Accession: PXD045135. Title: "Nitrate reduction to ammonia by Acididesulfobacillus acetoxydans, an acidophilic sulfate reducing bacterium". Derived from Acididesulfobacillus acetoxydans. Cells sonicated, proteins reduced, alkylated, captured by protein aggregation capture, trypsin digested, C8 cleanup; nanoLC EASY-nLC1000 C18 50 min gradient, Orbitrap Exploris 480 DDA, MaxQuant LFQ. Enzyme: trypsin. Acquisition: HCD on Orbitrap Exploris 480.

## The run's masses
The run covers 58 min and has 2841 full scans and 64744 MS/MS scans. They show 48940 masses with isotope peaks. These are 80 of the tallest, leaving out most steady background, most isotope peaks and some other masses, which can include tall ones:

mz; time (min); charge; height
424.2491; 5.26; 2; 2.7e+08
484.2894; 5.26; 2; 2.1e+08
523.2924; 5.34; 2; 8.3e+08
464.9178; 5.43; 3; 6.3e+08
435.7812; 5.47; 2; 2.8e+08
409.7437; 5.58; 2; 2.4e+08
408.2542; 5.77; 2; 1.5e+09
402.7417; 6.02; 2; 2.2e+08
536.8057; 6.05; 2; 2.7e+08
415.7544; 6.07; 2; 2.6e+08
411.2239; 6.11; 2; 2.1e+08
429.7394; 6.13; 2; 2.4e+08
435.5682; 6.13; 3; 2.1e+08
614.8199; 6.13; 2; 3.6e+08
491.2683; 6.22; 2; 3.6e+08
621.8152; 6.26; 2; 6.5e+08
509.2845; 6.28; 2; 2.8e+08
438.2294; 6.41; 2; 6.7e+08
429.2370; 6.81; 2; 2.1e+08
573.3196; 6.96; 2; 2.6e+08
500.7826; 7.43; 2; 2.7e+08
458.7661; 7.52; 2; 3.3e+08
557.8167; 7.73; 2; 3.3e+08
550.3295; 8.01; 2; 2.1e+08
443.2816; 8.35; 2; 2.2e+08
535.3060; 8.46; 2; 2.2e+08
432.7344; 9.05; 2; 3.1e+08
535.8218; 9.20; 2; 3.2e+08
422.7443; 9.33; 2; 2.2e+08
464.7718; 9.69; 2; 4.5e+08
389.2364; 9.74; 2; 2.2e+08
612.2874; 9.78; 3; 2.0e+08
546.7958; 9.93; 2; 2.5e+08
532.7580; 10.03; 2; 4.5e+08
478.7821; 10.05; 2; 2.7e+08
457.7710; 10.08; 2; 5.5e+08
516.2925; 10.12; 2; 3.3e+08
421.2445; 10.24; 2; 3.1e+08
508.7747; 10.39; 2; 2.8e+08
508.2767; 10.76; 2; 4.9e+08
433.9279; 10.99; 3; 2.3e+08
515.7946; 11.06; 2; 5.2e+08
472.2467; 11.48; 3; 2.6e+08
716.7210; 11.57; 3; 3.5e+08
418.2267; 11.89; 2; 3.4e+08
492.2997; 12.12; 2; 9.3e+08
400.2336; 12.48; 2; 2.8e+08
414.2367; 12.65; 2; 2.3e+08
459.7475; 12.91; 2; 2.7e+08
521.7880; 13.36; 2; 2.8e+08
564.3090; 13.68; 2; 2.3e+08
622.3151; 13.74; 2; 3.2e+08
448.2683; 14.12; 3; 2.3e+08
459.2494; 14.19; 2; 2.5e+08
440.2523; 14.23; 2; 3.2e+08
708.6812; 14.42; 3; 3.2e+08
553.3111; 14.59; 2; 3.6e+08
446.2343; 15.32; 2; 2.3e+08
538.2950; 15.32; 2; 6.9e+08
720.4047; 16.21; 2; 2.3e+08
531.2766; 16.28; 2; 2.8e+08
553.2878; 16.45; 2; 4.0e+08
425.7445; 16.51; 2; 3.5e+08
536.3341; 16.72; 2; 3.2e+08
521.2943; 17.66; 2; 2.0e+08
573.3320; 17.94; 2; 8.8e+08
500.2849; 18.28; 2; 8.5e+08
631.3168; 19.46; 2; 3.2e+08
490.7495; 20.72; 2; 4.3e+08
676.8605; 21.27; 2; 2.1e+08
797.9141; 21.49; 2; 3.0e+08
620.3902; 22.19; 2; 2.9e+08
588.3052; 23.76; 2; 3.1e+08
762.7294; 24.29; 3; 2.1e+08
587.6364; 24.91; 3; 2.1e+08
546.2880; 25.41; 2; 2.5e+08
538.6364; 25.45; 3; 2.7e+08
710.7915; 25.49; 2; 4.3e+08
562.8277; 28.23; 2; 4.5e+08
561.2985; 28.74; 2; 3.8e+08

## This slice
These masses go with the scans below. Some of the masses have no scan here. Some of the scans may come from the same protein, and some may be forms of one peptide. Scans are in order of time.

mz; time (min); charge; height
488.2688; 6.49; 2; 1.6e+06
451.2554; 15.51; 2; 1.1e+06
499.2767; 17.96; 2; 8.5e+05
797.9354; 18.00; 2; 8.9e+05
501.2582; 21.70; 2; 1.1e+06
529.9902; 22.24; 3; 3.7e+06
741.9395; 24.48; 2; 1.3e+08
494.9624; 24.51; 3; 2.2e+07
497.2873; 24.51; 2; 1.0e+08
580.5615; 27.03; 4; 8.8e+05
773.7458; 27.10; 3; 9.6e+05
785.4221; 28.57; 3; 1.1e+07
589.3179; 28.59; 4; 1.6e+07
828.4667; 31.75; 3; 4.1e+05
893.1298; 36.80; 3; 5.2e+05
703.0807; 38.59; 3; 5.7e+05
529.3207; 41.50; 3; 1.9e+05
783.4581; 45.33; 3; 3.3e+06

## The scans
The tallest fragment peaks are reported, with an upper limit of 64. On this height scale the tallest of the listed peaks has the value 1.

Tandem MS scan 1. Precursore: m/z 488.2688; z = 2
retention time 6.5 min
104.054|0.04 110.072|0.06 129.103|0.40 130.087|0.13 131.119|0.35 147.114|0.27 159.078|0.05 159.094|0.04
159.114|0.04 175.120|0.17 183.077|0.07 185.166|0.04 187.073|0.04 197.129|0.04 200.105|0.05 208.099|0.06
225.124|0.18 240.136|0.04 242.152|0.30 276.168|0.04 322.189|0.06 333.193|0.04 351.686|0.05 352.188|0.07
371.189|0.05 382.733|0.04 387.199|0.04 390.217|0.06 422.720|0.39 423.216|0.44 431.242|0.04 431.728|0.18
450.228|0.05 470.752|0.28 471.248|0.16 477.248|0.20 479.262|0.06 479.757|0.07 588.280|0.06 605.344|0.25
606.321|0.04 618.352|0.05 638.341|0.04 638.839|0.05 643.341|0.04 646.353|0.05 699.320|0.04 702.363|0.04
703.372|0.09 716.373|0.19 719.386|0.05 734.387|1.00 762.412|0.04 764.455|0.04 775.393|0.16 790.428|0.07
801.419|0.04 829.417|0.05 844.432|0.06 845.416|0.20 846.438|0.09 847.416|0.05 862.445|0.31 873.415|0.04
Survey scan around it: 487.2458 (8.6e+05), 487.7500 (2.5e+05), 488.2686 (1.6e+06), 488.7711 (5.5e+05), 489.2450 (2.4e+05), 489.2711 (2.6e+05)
Labelled peaks: 129.10 [y_1-H2O], 130.09 [y_1-NH3], 147.11 [y_1], 159.09 [immonium W], 225.12 [b_2-NH3], 242.15 [b_2], 333.19 [y_2], 371.19 [b_3], 390.22 [y_3], 422.72 [y_7-H2O²⁺], 423.22 [y_7-NH3²⁺], 431.73 [y_7²⁺], 477.25 [y_4], 479.26 [parent-H2O²⁺], 479.76 [parent-NH3²⁺], 605.34 [y_5], 643.34 [b_6], 716.37 [y_6-H2O], 734.39 [y_6], 829.42 [b_7], 844.43 [y_7-H2O], 845.42 [y_7-NH3], 862.45 [y_7]
Proposed peptide: LQEKSGWK
Match confidence: confident, 99%
From: CO dehydrogenase/acetyl-CoA synthase delta subunit, TIM barrel (DEACI_1303, A0A8S0VXF1)

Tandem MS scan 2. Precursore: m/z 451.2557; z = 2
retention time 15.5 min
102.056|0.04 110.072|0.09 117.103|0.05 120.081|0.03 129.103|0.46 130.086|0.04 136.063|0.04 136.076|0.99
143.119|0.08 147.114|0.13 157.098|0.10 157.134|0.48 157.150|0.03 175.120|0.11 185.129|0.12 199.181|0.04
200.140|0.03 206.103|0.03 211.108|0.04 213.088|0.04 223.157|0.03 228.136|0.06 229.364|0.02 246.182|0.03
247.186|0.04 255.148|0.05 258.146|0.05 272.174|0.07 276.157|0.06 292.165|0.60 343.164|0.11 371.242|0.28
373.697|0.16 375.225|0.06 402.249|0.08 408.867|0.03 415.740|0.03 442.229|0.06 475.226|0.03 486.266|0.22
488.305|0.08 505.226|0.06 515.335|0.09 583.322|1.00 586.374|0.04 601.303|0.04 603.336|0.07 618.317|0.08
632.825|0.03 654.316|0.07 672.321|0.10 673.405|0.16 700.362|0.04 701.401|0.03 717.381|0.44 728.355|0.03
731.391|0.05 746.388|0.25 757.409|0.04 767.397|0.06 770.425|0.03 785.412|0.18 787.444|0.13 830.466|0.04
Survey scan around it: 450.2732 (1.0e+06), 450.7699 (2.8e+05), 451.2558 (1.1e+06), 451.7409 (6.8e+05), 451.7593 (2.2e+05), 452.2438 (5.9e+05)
Labelled peaks: 102.06 [immonium E], 129.10 [y_1-H2O], 130.09 [y_1-NH3], 147.11 [y_1], 157.13 [a_2], 185.13 [b_2], 258.15 [y_2-H2O], 276.16 [y_2], 343.16 [int. LND], 375.23 [y_3], 415.74 [y_7²⁺], 442.23 [int. NDLV], 488.31 [y_4], 603.34 [y_5], 717.38 [y_6], 830.47 [y_7]
Proposed peptide: ALNDLVEK
Match confidence: confident, 99%
From: CO dehydrogenase/acetyl-CoA synthase delta subunit, TIM barrel (DEACI_1303, A0A8S0VXF1)

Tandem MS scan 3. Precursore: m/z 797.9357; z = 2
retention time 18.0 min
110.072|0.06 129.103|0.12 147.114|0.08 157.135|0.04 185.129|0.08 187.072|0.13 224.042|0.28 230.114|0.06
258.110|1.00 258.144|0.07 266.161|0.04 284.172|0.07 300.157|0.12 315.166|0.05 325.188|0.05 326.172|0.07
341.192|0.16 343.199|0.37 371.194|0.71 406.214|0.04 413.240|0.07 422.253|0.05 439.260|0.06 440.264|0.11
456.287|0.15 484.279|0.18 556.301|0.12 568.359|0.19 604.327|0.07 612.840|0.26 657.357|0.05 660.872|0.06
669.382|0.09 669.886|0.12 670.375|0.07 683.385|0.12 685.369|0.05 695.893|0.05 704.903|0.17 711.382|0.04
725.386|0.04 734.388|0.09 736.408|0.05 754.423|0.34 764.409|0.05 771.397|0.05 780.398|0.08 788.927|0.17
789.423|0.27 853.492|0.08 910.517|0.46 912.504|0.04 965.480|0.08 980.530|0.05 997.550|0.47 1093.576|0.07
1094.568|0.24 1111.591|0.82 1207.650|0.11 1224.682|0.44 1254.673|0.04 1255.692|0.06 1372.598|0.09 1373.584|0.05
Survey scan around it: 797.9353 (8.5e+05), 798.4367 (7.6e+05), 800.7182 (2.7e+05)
Labelled peaks: 110.07 [immonium H], 129.10 [y_1-H2O], 147.11 [y_1], 157.14 [int. AL-CO], 185.13 [int. AL], 187.07 [b_2], 230.11 [a_3], 258.11 [b_3], 266.16 [y_2-H2O], 284.17 [y_2], 300.16 [int. DAL], 315.17 [int. LNS], 341.19 [y_3], 343.20 [a_4], 371.19 [b_4], 413.24 [int. DALL], 422.25 [y_4-H2O], 440.26 [y_4], 456.29 [a_5], 484.28 [b_5], 556.30 [y_11²⁺], 568.36 [y_5], 604.33 [y_12-NH3²⁺], 612.84 [y_12²⁺], 660.87 [y_13-NH3²⁺], 669.38 [y_13²⁺], 669.89 [y_13²⁺ M+1], 683.39 [y_6], 695.89 [y_14-H2O²⁺], 704.90 [y_14²⁺], 736.41 [y_7-H2O], 754.42 [y_7], 788.93 [parent-H2O²⁺], 789.42 [parent-NH3²⁺], 853.49 [y_8], 910.52 [y_9], 997.55 [y_10], 1093.58 [y_11-H2O], 1094.57 [y_11-NH3], 1111.59 [y_11], 1207.65 [y_12-NH3], 1224.68 [y_12], 1254.67 [b_13]
Proposed peptide: ADALLNSGVADKVGHK
Match confidence: confident, 99%
From: CO dehydrogenase/acetyl-CoA synthase delta subunit, TIM barrel (DEACI_1303, A0A8S0VXF1)

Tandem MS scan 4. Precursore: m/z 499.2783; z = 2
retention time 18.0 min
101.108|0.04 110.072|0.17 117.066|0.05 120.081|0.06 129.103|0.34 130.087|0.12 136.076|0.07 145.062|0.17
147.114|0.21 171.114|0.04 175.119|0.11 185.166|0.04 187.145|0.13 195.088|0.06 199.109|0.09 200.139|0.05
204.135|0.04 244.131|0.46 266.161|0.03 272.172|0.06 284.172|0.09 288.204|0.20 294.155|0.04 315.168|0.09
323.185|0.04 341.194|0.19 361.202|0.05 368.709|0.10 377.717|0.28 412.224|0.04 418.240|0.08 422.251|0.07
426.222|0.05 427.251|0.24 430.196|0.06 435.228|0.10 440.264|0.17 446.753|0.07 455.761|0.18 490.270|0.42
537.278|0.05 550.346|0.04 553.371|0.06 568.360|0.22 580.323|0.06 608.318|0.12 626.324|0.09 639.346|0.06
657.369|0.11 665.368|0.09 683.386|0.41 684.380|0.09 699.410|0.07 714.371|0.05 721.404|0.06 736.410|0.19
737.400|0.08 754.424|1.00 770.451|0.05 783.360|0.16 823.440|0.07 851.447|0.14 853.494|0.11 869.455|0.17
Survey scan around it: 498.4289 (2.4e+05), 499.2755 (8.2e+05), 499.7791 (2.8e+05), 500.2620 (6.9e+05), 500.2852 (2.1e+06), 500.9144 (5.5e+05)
Relative to scan 3, this peptide measures about 597.31 Da lighter. Recurring here: that scan's y_1, y_2, y_3, y_4, y_5, y_6, y_7 and y_8.
Labelled peaks: 101.11 [immonium K], 110.07 [immonium H], 117.07 [a_2], 129.10 [y_1-H2O], 130.09 [y_1-NH3], 145.06 [b_2], 147.11 [y_1], 171.11 [int. VA], 195.09 [int. GH], 244.13 [b_3], 266.16 [y_2-H2O], 284.17 [y_2], 315.17 [b_4], 323.19 [y_3-H2O], 341.19 [y_3], 368.71 [y_7-H2O²⁺], 377.72 [y_7²⁺], 418.24 [y_8-H2O²⁺], 422.25 [y_4-H2O], 426.22 [b_9²⁺], 427.25 [y_8²⁺], 430.20 [b_5], 440.26 [y_4], 446.75 [y_9-H2O²⁺], 455.76 [y_9²⁺], 490.27 [parent-H2O²⁺], 568.36 [y_5], 639.35 [b_7-H2O], 683.39 [y_6], 736.41 [y_7-H2O], 737.40 [y_7-NH3], 754.42 [y_7], 851.45 [b_9], 853.49 [y_8]
Proposed peptide: SGVADKVGHK
Match confidence: confident, 99%
From: CO dehydrogenase/acetyl-CoA synthase delta subunit, TIM barrel (DEACI_1303, A0A8S0VXF1)

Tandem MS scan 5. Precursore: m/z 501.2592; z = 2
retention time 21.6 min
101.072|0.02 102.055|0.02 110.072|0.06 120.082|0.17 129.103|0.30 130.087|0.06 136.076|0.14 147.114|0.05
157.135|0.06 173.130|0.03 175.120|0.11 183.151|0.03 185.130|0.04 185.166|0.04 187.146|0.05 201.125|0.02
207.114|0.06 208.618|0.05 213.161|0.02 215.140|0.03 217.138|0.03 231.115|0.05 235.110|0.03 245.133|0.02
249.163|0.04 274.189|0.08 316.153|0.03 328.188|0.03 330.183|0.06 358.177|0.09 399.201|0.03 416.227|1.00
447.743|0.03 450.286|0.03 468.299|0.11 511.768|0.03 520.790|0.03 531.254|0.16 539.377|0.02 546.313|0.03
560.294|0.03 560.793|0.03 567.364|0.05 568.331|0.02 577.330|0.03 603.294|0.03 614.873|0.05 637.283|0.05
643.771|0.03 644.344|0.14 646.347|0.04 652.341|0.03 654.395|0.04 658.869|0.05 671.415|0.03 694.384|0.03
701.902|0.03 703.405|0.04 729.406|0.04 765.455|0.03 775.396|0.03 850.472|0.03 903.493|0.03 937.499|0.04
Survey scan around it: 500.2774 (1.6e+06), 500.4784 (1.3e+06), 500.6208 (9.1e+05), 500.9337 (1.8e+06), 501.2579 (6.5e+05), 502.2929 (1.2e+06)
Labelled peaks: 102.06 [immonium E], 120.08 [immonium F], 175.12 [y_1], 185.17 [int. VL-CO], 208.62 [y_4²⁺], 213.16 [int. VL], 231.12 [a_2], 328.19 [int. VLD], 330.18 [a_3], 358.18 [b_3], 399.20 [y_4-NH3], 416.23 [y_4], 531.25 [y_5], 644.34 [y_6]
Proposed peptide: (-18.01)-EFVLDPGSR
Match confidence: possible, 55%
From: CO dehydrogenase/acetyl-CoA synthase delta subunit, TIM barrel (DEACI_1303, A0A8S0VXF1), if the peptide is right

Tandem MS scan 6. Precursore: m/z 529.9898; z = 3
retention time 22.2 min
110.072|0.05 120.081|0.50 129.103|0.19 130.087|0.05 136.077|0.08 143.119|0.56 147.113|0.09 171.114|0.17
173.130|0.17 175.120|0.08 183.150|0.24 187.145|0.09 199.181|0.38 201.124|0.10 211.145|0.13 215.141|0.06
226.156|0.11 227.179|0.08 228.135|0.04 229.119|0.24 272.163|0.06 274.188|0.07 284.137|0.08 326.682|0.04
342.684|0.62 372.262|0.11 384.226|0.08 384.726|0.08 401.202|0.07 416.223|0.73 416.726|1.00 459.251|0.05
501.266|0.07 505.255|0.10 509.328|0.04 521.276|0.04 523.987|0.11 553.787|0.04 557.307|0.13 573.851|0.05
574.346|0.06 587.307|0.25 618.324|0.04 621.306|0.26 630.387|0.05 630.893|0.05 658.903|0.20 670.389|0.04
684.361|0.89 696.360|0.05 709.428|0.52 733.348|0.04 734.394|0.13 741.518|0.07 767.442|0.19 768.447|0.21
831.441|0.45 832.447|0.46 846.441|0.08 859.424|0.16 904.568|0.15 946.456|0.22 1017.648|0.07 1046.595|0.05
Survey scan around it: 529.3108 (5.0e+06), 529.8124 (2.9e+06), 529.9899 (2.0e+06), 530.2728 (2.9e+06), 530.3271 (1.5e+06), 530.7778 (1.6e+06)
Labelled peaks: 129.10 [y_1-H2O], 130.09 [y_1-NH3], 136.08 [immonium Y], 143.12 [a_2], 147.11 [y_1], 171.11 [b_2], 272.16 [b_3], 372.26 [y_3], 509.33 [y_8²⁺], 523.99 [parent-H2O³⁺], 573.85 [y_9²⁺], 630.39 [y_10²⁺], 630.89 [y_10²⁺ M+1], 658.90 [y_11²⁺], 709.43 [y_12²⁺], 904.57 [y_7], 1017.65 [y_8]
Proposed peptide: GLTGLEIYKQLPKK
Match confidence: confident, 99%
From: CO dehydrogenase/acetyl-CoA synthase delta subunit, TIM barrel (DEACI_1303, A0A8S0VXF1)
Looks chimeric with: IDFPGAHFR [z=2] - 175.12 [y_1], 229.12 [b_2], 459.25 [y_3], 587.31 [y_5], 684.36 [y_6], 946.46 [y_8]

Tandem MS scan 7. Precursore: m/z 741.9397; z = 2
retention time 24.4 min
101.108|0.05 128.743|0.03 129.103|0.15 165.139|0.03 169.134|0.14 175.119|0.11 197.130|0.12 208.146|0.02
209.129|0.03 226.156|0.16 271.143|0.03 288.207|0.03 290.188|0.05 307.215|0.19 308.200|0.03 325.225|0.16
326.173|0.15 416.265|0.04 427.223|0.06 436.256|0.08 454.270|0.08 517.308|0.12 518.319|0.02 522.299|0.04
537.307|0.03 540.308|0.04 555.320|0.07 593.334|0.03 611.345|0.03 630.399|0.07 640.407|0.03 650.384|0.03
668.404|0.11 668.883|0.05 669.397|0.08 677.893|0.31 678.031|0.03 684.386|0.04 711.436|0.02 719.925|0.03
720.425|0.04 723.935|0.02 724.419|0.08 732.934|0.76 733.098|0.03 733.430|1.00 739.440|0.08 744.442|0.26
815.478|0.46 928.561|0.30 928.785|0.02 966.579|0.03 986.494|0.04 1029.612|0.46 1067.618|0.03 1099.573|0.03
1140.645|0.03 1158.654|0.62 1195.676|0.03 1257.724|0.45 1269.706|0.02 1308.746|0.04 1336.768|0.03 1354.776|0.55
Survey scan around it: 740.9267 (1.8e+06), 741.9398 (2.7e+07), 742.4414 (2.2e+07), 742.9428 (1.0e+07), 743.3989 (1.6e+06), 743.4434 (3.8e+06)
Labelled peaks: 101.11 [a_1], 169.13 [int. PV-CO], 175.12 [y_1], 197.13 [int. PV], 208.15 [b_2-H2O], 209.13 [b_2-NH3], 226.16 [b_2], 288.21 [y_2], 307.22 [b_3-H2O], 308.20 [b_3-NH3], 325.23 [b_3], 326.17 [int. PVE], 416.27 [y_3], 427.22 [int. PVET], 436.26 [b_4-H2O], 454.27 [b_4], 517.31 [y_4], 537.31 [b_5-H2O], 540.31 [int. PVETL], 555.32 [b_5], 611.35 [int. PVETLA], 630.40 [y_5], 640.41 [a_6], 668.40 [b_6], 668.88 [y_12-H2O²⁺], 677.89 [y_12²⁺], 732.93 [parent-H2O²⁺], 733.43 [parent-NH3²⁺], 739.44 [b_7], 744.44 [y_6], 815.48 [y_7], 928.56 [y_8], 1029.61 [y_9], 1067.62 [b_10], 1140.65 [y_10-H2O], 1158.65 [y_10], 1195.68 [b_11], 1257.72 [y_11], 1336.77 [y_12-H2O], 1354.78 [y_12]
Proposed peptide: KPVETLANLTQLR
Match confidence: confident, 99%
From: CO dehydrogenase/acetyl-CoA synthase delta subunit, TIM barrel (DEACI_1303, A0A8S0VXF1)

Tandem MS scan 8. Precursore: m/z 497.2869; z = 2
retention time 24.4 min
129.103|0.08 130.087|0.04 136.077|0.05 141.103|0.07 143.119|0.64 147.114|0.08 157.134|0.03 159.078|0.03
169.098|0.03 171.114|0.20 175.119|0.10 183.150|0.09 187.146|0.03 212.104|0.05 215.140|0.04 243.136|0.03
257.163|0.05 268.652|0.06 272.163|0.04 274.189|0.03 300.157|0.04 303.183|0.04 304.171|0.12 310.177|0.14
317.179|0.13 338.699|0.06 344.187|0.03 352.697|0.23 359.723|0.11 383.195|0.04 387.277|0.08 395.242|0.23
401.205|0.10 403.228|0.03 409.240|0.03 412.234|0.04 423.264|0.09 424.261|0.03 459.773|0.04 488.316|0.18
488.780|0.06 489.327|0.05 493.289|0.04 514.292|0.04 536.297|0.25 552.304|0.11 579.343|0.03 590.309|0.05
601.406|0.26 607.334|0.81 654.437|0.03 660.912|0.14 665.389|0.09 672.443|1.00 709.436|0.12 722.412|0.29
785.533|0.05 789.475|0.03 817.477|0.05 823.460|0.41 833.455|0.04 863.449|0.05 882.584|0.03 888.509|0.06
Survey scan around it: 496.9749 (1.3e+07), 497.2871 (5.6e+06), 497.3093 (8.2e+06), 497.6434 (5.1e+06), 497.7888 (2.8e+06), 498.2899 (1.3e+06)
Against scan 6, the neutral mass is about 594.39 Da lighter. The peaks in common include scan 6's b_2, b_3 and y_1. Moved by the same mass, divided by the ion's charge: that scan's y_7 to 310.18 (y_2 here), y_8 to 423.26 (y_3 here), y_12²⁺ to 412.23 (y_7²⁺ here).
Labelled peaks: 129.10 [y_1-H2O], 130.09 [y_1-NH3], 136.08 [immonium Y], 143.12 [a_2], 147.11 [y_1], 171.11 [b_2], 272.16 [b_3], 300.16 [int. GLE], 310.18 [y_2], 401.21 [int. TGLE], 403.23 [y_7-H2O²⁺], 412.23 [y_7²⁺], 423.26 [y_3], 424.26 [b_5-H2O], 459.77 [y_8-H2O²⁺], 552.30 [y_4], 665.39 [y_5], 722.41 [y_6], 823.46 [y_7]
Proposed peptide: GLTGLEIYK
Match confidence: confident, 99%
From: CO dehydrogenase/acetyl-CoA synthase delta subunit, TIM barrel (DEACI_1303, A0A8S0VXF1)
Looks chimeric with: APARPNPIALTLVR [z=3] - 169.10 [b_2], 175.12 [y_1], 274.19 [y_2], 493.29 [b_5], 601.41 [y_5], 607.33 [b_6], 672.44 [y_6], 785.53 [y_7], 817.48 [b_8], 882.58 [y_8], 888.51 [b_9]

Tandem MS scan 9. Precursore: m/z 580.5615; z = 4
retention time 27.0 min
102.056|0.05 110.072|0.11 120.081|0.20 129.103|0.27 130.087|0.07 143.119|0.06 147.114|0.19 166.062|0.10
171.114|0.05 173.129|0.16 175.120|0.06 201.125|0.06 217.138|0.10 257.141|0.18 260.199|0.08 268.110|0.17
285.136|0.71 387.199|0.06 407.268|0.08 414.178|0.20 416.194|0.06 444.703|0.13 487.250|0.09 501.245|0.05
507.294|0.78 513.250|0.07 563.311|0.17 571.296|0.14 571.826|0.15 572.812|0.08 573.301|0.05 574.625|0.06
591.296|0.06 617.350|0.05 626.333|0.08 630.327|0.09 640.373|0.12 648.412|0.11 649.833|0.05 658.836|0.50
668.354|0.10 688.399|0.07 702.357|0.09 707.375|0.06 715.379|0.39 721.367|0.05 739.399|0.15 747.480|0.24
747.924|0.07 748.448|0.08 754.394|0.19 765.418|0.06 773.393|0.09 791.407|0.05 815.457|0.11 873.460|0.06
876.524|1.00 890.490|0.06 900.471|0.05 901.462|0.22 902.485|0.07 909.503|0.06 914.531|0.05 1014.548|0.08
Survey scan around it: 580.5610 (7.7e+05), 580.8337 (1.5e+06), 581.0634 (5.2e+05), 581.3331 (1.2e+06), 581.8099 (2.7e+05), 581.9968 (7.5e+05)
Labelled peaks: 102.06 [immonium E], 110.07 [immonium H], 120.08 [immonium F], 129.10 [y_1-H2O], 130.09 [y_1-NH3], 147.11 [y_1], 173.13 [a_2], 201.13 [b_2], 387.20 [b_8-H2O²⁺], 572.81 [y_9²⁺], 630.33 [y_10²⁺], 649.83 [y_11-H2O²⁺], 658.84 [y_11²⁺], 715.38 [y_12²⁺], 773.39 [b_8-H2O], 791.41 [b_8], 815.46 [y_6], 873.46 [b_9-NH3], 914.53 [y_7]
Proposed peptide: SIKFGNGSVLGDETVLFRHDK
Match confidence: confident, 99%
From: CO dehydrogenase/acetyl-CoA synthase delta subunit, TIM barrel (DEACI_1303, A0A8S0VXF1)
Looks chimeric with: FHEVLQFLK [z=2] - 260.20 [y_2], 285.14 [b_2], 407.27 [y_3], 414.18 [b_3], 513.25 [b_4], 626.33 [b_5], 648.41 [y_5], 747.48 [y_6], 754.39 [b_6], 876.52 [y_7], 901.46 [b_7], 1014.55 [b_8]

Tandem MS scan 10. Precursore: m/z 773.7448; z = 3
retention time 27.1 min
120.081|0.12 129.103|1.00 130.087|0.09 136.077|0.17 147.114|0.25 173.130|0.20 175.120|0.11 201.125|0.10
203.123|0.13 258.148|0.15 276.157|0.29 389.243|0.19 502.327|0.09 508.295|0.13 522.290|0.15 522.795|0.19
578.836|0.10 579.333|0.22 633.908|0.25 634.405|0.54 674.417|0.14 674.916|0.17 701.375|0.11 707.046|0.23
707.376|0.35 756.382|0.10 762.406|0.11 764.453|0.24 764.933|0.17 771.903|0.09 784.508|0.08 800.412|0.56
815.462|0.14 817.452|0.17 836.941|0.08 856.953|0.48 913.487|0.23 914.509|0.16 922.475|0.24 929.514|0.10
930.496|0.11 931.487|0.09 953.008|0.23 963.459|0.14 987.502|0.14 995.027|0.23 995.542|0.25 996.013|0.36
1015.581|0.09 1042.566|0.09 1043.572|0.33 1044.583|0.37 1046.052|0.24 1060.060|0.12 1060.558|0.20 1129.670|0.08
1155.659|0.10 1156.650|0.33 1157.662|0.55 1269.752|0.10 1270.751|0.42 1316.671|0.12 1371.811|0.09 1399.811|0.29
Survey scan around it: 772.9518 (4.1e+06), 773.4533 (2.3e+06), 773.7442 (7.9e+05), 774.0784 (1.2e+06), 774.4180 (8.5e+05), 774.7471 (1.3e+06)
Same neutral mass as scan 9, in a different charge state and at about the same time. The peaks in common include scan 9's b_2, y_1 and y_6.
Labelled peaks: 120.08 [immonium F], 129.10 [y_1-H2O], 130.09 [y_1-NH3], 147.11 [y_1], 173.13 [a_2], 201.13 [b_2], 508.30 [y_8²⁺], 522.29 [b_11-NH3²⁺], 522.80 [b_11-NH3²⁺ M+1], 707.05 [y_19³⁺], 707.38 [y_19³⁺ M+1], 815.46 [y_6], 836.94 [y_15²⁺], 913.49 [y_17-H2O²⁺], 922.48 [y_17²⁺], 987.50 [y_18-NH3²⁺], 996.01 [y_18²⁺], 1015.58 [y_8], 1042.57 [b_11-H2O], 1043.57 [b_11-NH3], 1044.58 [b_11-NH3 M+1], 1060.06 [y_19²⁺], 1060.56 [y_19²⁺ M+1], 1316.67 [y_11]
Proposed peptide: SIKFGNGSVLGDETVLFRHDK
Match confidence: confident, 99%
From: CO dehydrogenase/acetyl-CoA synthase delta subunit, TIM barrel (DEACI_1303, A0A8S0VXF1)

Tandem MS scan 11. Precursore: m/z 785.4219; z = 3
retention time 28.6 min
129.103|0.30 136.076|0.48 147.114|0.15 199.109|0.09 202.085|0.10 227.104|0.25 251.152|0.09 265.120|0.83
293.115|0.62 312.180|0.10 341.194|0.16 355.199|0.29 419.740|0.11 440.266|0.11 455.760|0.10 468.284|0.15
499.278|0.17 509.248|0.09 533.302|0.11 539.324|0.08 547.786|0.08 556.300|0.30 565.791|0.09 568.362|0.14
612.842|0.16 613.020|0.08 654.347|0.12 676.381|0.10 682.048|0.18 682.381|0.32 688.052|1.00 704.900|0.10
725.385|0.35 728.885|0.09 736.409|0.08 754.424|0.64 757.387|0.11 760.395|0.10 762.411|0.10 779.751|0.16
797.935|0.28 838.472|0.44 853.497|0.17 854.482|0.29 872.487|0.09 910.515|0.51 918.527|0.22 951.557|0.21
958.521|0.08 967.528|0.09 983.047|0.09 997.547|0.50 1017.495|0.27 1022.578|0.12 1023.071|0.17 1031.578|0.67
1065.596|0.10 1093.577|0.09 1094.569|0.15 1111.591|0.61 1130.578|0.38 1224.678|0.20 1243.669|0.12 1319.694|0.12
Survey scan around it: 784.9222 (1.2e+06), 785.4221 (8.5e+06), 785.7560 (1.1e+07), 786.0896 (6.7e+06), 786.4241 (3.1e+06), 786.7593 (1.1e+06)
Compared with scan 3, the neutral mass is about 759.39 Da heavier. The peaks in common include that scan's y_8, y_9, y_10, y_11, y_11²⁺, y_12, y_12²⁺ and y_14²⁺. Shifted by that mass: scan 3's b_3 to 1017.50 (b_9 here), b_4 to 1130.58 (b_10 here), b_5 to 1243.67 (b_11 here).
Labelled peaks: 129.10 [y_1-H2O], 136.08 [immonium Y], 147.11 [y_1], 199.11 [int. EP-CO], 202.09 [int. NS], 227.10 [int. EP], 265.12 [a_2], 293.12 [b_2], 341.19 [y_3], 355.20 [int. PEK], 440.27 [y_4], 455.76 [y_9²⁺], 468.28 [int. PEKI], 499.28 [y_10²⁺], 509.25 [b_9²⁺], 539.32 [int. PEKIA], 547.79 [y_11-NH3²⁺], 556.30 [y_11²⁺], 565.79 [b_10²⁺], 568.36 [y_5], 612.84 [y_12²⁺], 654.35 [int. PEKIAD], 688.05 [y_20³⁺], 704.90 [y_14²⁺], 736.41 [y_7-H2O], 754.42 [y_7], 760.40 [b_6], 762.41 [y_15²⁺], 779.75 [parent-NH3³⁺], 797.94 [y_16²⁺], 853.50 [y_8], 854.48 [y_17²⁺], 910.52 [y_9], 918.53 [y_18²⁺], 983.05 [y_19²⁺], 997.55 [y_10], 1017.50 [b_9], 1022.58 [y_20-H2O²⁺], 1023.07 [y_20-NH3²⁺], 1031.58 [y_20²⁺], 1093.58 [y_11-H2O], 1094.57 [y_11-NH3], 1111.59 [y_11], 1130.58 [b_10], 1224.68 [y_12], 1243.67 [b_11]
Proposed peptide: YEPEKIADALLNSGVADKVGHK
Match confidence: confident, 99%
From: CO dehydrogenase/acetyl-CoA synthase delta subunit, TIM barrel (DEACI_1303, A0A8S0VXF1)

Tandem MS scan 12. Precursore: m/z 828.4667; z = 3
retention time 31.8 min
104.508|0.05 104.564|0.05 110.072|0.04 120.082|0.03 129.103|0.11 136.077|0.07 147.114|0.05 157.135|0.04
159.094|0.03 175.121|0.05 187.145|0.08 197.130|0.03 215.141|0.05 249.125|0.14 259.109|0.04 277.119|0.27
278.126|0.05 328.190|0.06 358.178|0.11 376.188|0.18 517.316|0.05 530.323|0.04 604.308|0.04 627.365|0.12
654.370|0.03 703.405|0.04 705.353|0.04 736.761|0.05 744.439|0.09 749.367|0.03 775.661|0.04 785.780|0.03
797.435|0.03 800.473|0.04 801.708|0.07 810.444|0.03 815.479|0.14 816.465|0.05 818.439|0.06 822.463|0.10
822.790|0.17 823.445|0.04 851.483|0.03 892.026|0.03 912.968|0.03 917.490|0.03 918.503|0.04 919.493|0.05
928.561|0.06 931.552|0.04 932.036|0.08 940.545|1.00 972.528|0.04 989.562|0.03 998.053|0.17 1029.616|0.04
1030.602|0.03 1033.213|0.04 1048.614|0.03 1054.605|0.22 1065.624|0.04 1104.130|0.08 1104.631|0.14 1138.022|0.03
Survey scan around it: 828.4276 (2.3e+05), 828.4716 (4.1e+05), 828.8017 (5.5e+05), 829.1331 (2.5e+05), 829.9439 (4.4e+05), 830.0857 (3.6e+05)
Compared with scan 7, this peptide measures about 1000.51 Da heavier. Shared peaks include scan 7's y_1, y_4, y_6, y_7, y_8 and y_9.
Labelled peaks: 120.08 [immonium F], 175.12 [y_1], 187.15 [int. TL-CO], 197.13 [int. PV], 215.14 [int. TL], 249.13 [a_2], 259.11 [b_2-H2O], 277.12 [b_2], 328.19 [int. VLD], 358.18 [b_3-H2O], 376.19 [b_3], 517.32 [y_4], 604.31 [b_5], 654.37 [b_12-H2O²⁺], 703.41 [y_19³⁺], 744.44 [y_6], 815.48 [y_7], 822.46 [parent-H2O³⁺], 822.79 [parent-NH3³⁺], 892.03 [y_16²⁺], 918.50 [b_17-H2O²⁺], 928.56 [y_8], 931.55 [y_17-H2O²⁺], 932.04 [y_17-NH3²⁺], 940.55 [y_17²⁺], 989.56 [y_18-NH3²⁺], 998.05 [y_18²⁺], 1029.62 [y_9], 1054.61 [y_19²⁺], 1104.13 [y_20²⁺], 1104.63 [y_20²⁺ M+1]
Proposed peptide: EFVLDPGSRKPVETLANLTQLR
Match confidence: confident, 99%
From: CO dehydrogenase/acetyl-CoA synthase delta subunit, TIM barrel (DEACI_1303, A0A8S0VXF1)

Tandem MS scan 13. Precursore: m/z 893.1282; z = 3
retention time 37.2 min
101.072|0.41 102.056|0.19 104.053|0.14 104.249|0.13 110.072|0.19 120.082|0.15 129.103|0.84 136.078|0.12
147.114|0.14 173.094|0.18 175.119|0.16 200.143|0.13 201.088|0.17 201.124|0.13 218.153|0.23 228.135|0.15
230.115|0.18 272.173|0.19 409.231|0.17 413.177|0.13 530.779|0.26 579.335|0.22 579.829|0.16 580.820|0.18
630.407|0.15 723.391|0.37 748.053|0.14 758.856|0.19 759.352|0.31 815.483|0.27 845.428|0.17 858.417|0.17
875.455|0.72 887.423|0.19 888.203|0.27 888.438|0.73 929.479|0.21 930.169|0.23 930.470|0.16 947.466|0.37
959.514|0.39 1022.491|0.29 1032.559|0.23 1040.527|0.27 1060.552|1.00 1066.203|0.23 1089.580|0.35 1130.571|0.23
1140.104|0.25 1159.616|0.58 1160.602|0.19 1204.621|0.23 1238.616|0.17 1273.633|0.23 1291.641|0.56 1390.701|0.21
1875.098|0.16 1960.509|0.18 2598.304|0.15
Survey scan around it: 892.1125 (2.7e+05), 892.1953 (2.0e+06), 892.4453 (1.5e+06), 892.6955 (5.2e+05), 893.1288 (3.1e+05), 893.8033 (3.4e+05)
Labelled peaks: 101.07 [immonium Q], 110.07 [immonium H], 120.08 [immonium F], 129.10 [y_1-H2O], 136.08 [immonium Y], 147.11 [y_1], 201.12 [y_2-NH3], 218.15 [y_2], 530.78 [b_9²⁺], 845.43 [b_15²⁺], 858.42 [y_8-NH3], 875.46 [y_8], 947.47 [b_8], 1032.56 [a_9], 1060.55 [b_9], 1089.58 [y_10], 1159.62 [b_10], 1204.62 [y_11], 1273.63 [y_12-H2O], 1291.64 [y_12], 1390.70 [y_13]
Proposed peptide: TFYHPTTVLVQVSDTLNDTDLVAK
Match confidence: probable, 90%
From: CO dehydrogenase/acetyl-CoA synthase delta subunit, TIM barrel (DEACI_1303, A0A8S0VXF1)

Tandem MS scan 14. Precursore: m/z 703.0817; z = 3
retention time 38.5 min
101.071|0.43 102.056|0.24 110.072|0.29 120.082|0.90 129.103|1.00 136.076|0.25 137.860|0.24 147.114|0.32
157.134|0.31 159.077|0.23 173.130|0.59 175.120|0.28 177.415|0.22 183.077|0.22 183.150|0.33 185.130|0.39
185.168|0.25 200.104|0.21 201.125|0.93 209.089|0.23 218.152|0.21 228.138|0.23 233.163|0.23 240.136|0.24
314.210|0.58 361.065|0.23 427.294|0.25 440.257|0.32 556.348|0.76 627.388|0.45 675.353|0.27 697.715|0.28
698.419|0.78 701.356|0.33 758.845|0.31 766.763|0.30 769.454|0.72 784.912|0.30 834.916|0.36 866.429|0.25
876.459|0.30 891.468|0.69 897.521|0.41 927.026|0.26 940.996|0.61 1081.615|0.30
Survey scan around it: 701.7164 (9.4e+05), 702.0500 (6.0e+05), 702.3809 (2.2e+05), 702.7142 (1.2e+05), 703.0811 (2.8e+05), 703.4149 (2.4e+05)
Labelled peaks: 101.07 [immonium Q], 129.10 [y_1-H2O], 147.11 [y_1], 173.13 [a_2], 201.13 [b_2], 218.15 [y_2], 240.14 [int. AAP], 314.21 [b_3], 427.29 [b_4], 556.35 [y_6], 627.39 [y_7], 698.42 [y_8], 769.45 [y_9], 897.52 [y_10]
Proposed peptide: SLLLLSDNVAALQAAAPAVAAK
Match confidence: confident, 99%
From: CO dehydrogenase/acetyl-CoA synthase delta subunit, TIM barrel (DEACI_1303, A0A8S0VXF1)

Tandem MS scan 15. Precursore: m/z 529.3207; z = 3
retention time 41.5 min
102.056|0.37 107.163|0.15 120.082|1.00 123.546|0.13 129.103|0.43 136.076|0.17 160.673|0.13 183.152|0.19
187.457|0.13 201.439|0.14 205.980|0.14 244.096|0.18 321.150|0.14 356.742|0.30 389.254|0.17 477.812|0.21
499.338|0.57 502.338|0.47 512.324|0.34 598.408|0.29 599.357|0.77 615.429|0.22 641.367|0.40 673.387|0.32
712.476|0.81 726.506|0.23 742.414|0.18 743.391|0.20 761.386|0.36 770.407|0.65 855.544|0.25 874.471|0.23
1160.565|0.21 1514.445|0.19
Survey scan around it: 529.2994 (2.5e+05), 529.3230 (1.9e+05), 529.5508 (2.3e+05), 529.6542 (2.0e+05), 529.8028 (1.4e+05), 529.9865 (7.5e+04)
Labelled peaks: 102.06 [immonium E], 120.08 [immonium F], 356.74 [y_6²⁺], 389.25 [y_3], 502.34 [y_4], 599.36 [b_11²⁺], 615.43 [y_5], 641.37 [b_12-NH3²⁺], 712.48 [y_6], 761.39 [b_7], 874.47 [b_8]
Proposed peptide: ADEKGFLLPLLTLR
Match confidence: probable, 90%
From: CO dehydrogenase/acetyl-CoA synthase delta subunit, TIM barrel (DEACI_1303, A0A8S0VXF1)
Looks chimeric with: LRLEEEFGGEVEKVPVKR [z=4] - 499.34 [y_4], 512.32 [b_4], 598.41 [y_5], 726.51 [y_6], 770.41 [b_6], 855.54 [y_7], 1160.57 [b_10]

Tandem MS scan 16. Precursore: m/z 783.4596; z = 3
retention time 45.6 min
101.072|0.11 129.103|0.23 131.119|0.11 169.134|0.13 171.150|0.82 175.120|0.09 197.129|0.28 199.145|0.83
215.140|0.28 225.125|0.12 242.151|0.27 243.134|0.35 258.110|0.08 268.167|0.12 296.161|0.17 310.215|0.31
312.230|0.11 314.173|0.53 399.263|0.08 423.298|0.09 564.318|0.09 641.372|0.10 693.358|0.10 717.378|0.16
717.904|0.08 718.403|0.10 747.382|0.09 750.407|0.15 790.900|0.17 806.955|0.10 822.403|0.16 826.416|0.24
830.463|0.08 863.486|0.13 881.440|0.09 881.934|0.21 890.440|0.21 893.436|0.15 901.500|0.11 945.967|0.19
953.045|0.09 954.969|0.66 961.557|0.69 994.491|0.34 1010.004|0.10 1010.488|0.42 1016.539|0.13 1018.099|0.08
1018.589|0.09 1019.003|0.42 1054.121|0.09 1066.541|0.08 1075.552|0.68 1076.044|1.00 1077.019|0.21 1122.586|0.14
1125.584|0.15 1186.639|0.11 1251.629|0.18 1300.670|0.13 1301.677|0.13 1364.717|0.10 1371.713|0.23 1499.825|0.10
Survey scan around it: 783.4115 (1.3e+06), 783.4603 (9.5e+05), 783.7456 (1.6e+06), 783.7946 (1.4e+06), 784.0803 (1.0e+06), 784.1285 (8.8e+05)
Labelled peaks: 129.10 [y_1-H2O], 215.14 [a_2], 225.13 [b_2-H2O], 243.13 [b_2], 296.16 [b_3-H2O], 310.22 [int. LPV], 314.17 [b_3], 423.30 [int. LPVI], 717.38 [y_6], 750.41 [y_14²⁺], 806.96 [y_15²⁺], 830.46 [y_7], 863.49 [y_16²⁺], 901.50 [y_8], 953.05 [y_18-NH3²⁺], 961.56 [y_18²⁺], 1016.54 [y_9], 1018.10 [y_19²⁺], 1186.64 [y_11], 1300.67 [y_12], 1301.68 [y_12 M+1], 1371.71 [y_13], 1499.83 [y_14]
Proposed peptide: ELALPVILKANGLDALNDLVEK
Match confidence: confident, 99%
From: CO dehydrogenase/acetyl-CoA synthase delta subunit, TIM barrel (DEACI_1303, A0A8S0VXF1)
Looks chimeric with: VVLQEQASELEKTAEELFER [z=3] - 175.12 [y_1], 199.15 [b_2], 312.23 [b_3], 564.32 [y_4], 693.36 [y_5], 822.40 [y_6], 893.44 [y_7], 994.49 [y_8], 1122.59 [y_9], 1251.63 [y_10]

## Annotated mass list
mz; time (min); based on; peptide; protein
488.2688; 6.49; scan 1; LQEKSGWK; CO dehydrogenase/acetyl-CoA synthase delta subunit, TIM barrel (A0A8S0VXF1)
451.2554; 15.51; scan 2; ALNDLVEK; CO dehydrogenase/acetyl-CoA synthase delta subunit, TIM barrel (A0A8S0VXF1)
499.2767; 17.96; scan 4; SGVADKVGHK; CO dehydrogenase/acetyl-CoA synthase delta subunit, TIM barrel (A0A8S0VXF1)
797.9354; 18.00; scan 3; ADALLNSGVADKVGHK; CO dehydrogenase/acetyl-CoA synthase delta subunit, TIM barrel (A0A8S0VXF1)
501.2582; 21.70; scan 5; (-18.01)-EFVLDPGSR (uncertain); CO dehydrogenase/acetyl-CoA synthase delta subunit, TIM barrel (A0A8S0VXF1), if the peptide is right
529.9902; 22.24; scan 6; GLTGLEIYKQLPKK; CO dehydrogenase/acetyl-CoA synthase delta subunit, TIM barrel (A0A8S0VXF1)
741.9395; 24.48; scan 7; KPVETLANLTQLR; CO dehydrogenase/acetyl-CoA synthase delta subunit, TIM barrel (A0A8S0VXF1)
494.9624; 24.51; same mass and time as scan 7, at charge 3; KPVETLANLTQLR; CO dehydrogenase/acetyl-CoA synthase delta subunit, TIM barrel (A0A8S0VXF1)
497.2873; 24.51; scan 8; GLTGLEIYK; CO dehydrogenase/acetyl-CoA synthase delta subunit, TIM barrel (A0A8S0VXF1)
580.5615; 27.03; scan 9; SIKFGNGSVLGDETVLFRHDK; CO dehydrogenase/acetyl-CoA synthase delta subunit, TIM barrel (A0A8S0VXF1)
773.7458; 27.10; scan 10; SIKFGNGSVLGDETVLFRHDK; CO dehydrogenase/acetyl-CoA synthase delta subunit, TIM barrel (A0A8S0VXF1)
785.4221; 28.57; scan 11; YEPEKIADALLNSGVADKVGHK; CO dehydrogenase/acetyl-CoA synthase delta subunit, TIM barrel (A0A8S0VXF1)
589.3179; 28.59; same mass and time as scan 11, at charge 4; YEPEKIADALLNSGVADKVGHK; CO dehydrogenase/acetyl-CoA synthase delta subunit, TIM barrel (A0A8S0VXF1)
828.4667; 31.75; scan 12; EFVLDPGSRKPVETLANLTQLR; CO dehydrogenase/acetyl-CoA synthase delta subunit, TIM barrel (A0A8S0VXF1)
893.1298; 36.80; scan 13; TFYHPTTVLVQVSDTLNDTDLVAK; CO dehydrogenase/acetyl-CoA synthase delta subunit, TIM barrel (A0A8S0VXF1)
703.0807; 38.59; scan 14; SLLLLSDNVAALQAAAPAVAAK; CO dehydrogenase/acetyl-CoA synthase delta subunit, TIM barrel (A0A8S0VXF1)
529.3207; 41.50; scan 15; ADEKGFLLPLLTLR; CO dehydrogenase/acetyl-CoA synthase delta subunit, TIM barrel (A0A8S0VXF1)
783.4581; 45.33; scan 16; ELALPVILKANGLDALNDLVEK; CO dehydrogenase/acetyl-CoA synthase delta subunit, TIM barrel (A0A8S0VXF1)

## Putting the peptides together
- Scans 1, 2, 3, 4, 6, 7, 8, 9, 10, 11, 12, 13, 14, 15 and 16: 14 peptides of CO dehydrogenase/acetyl-CoA synthase delta subunit, TIM barrel (DEACI_1303, A0A8S0VXF1). These scans cover residues 2-15, 63-107, 154-175, 196-217, 225-246, 292-305, 379-400 and 415-422 of its 443 residues. Scan 5 may belong here too.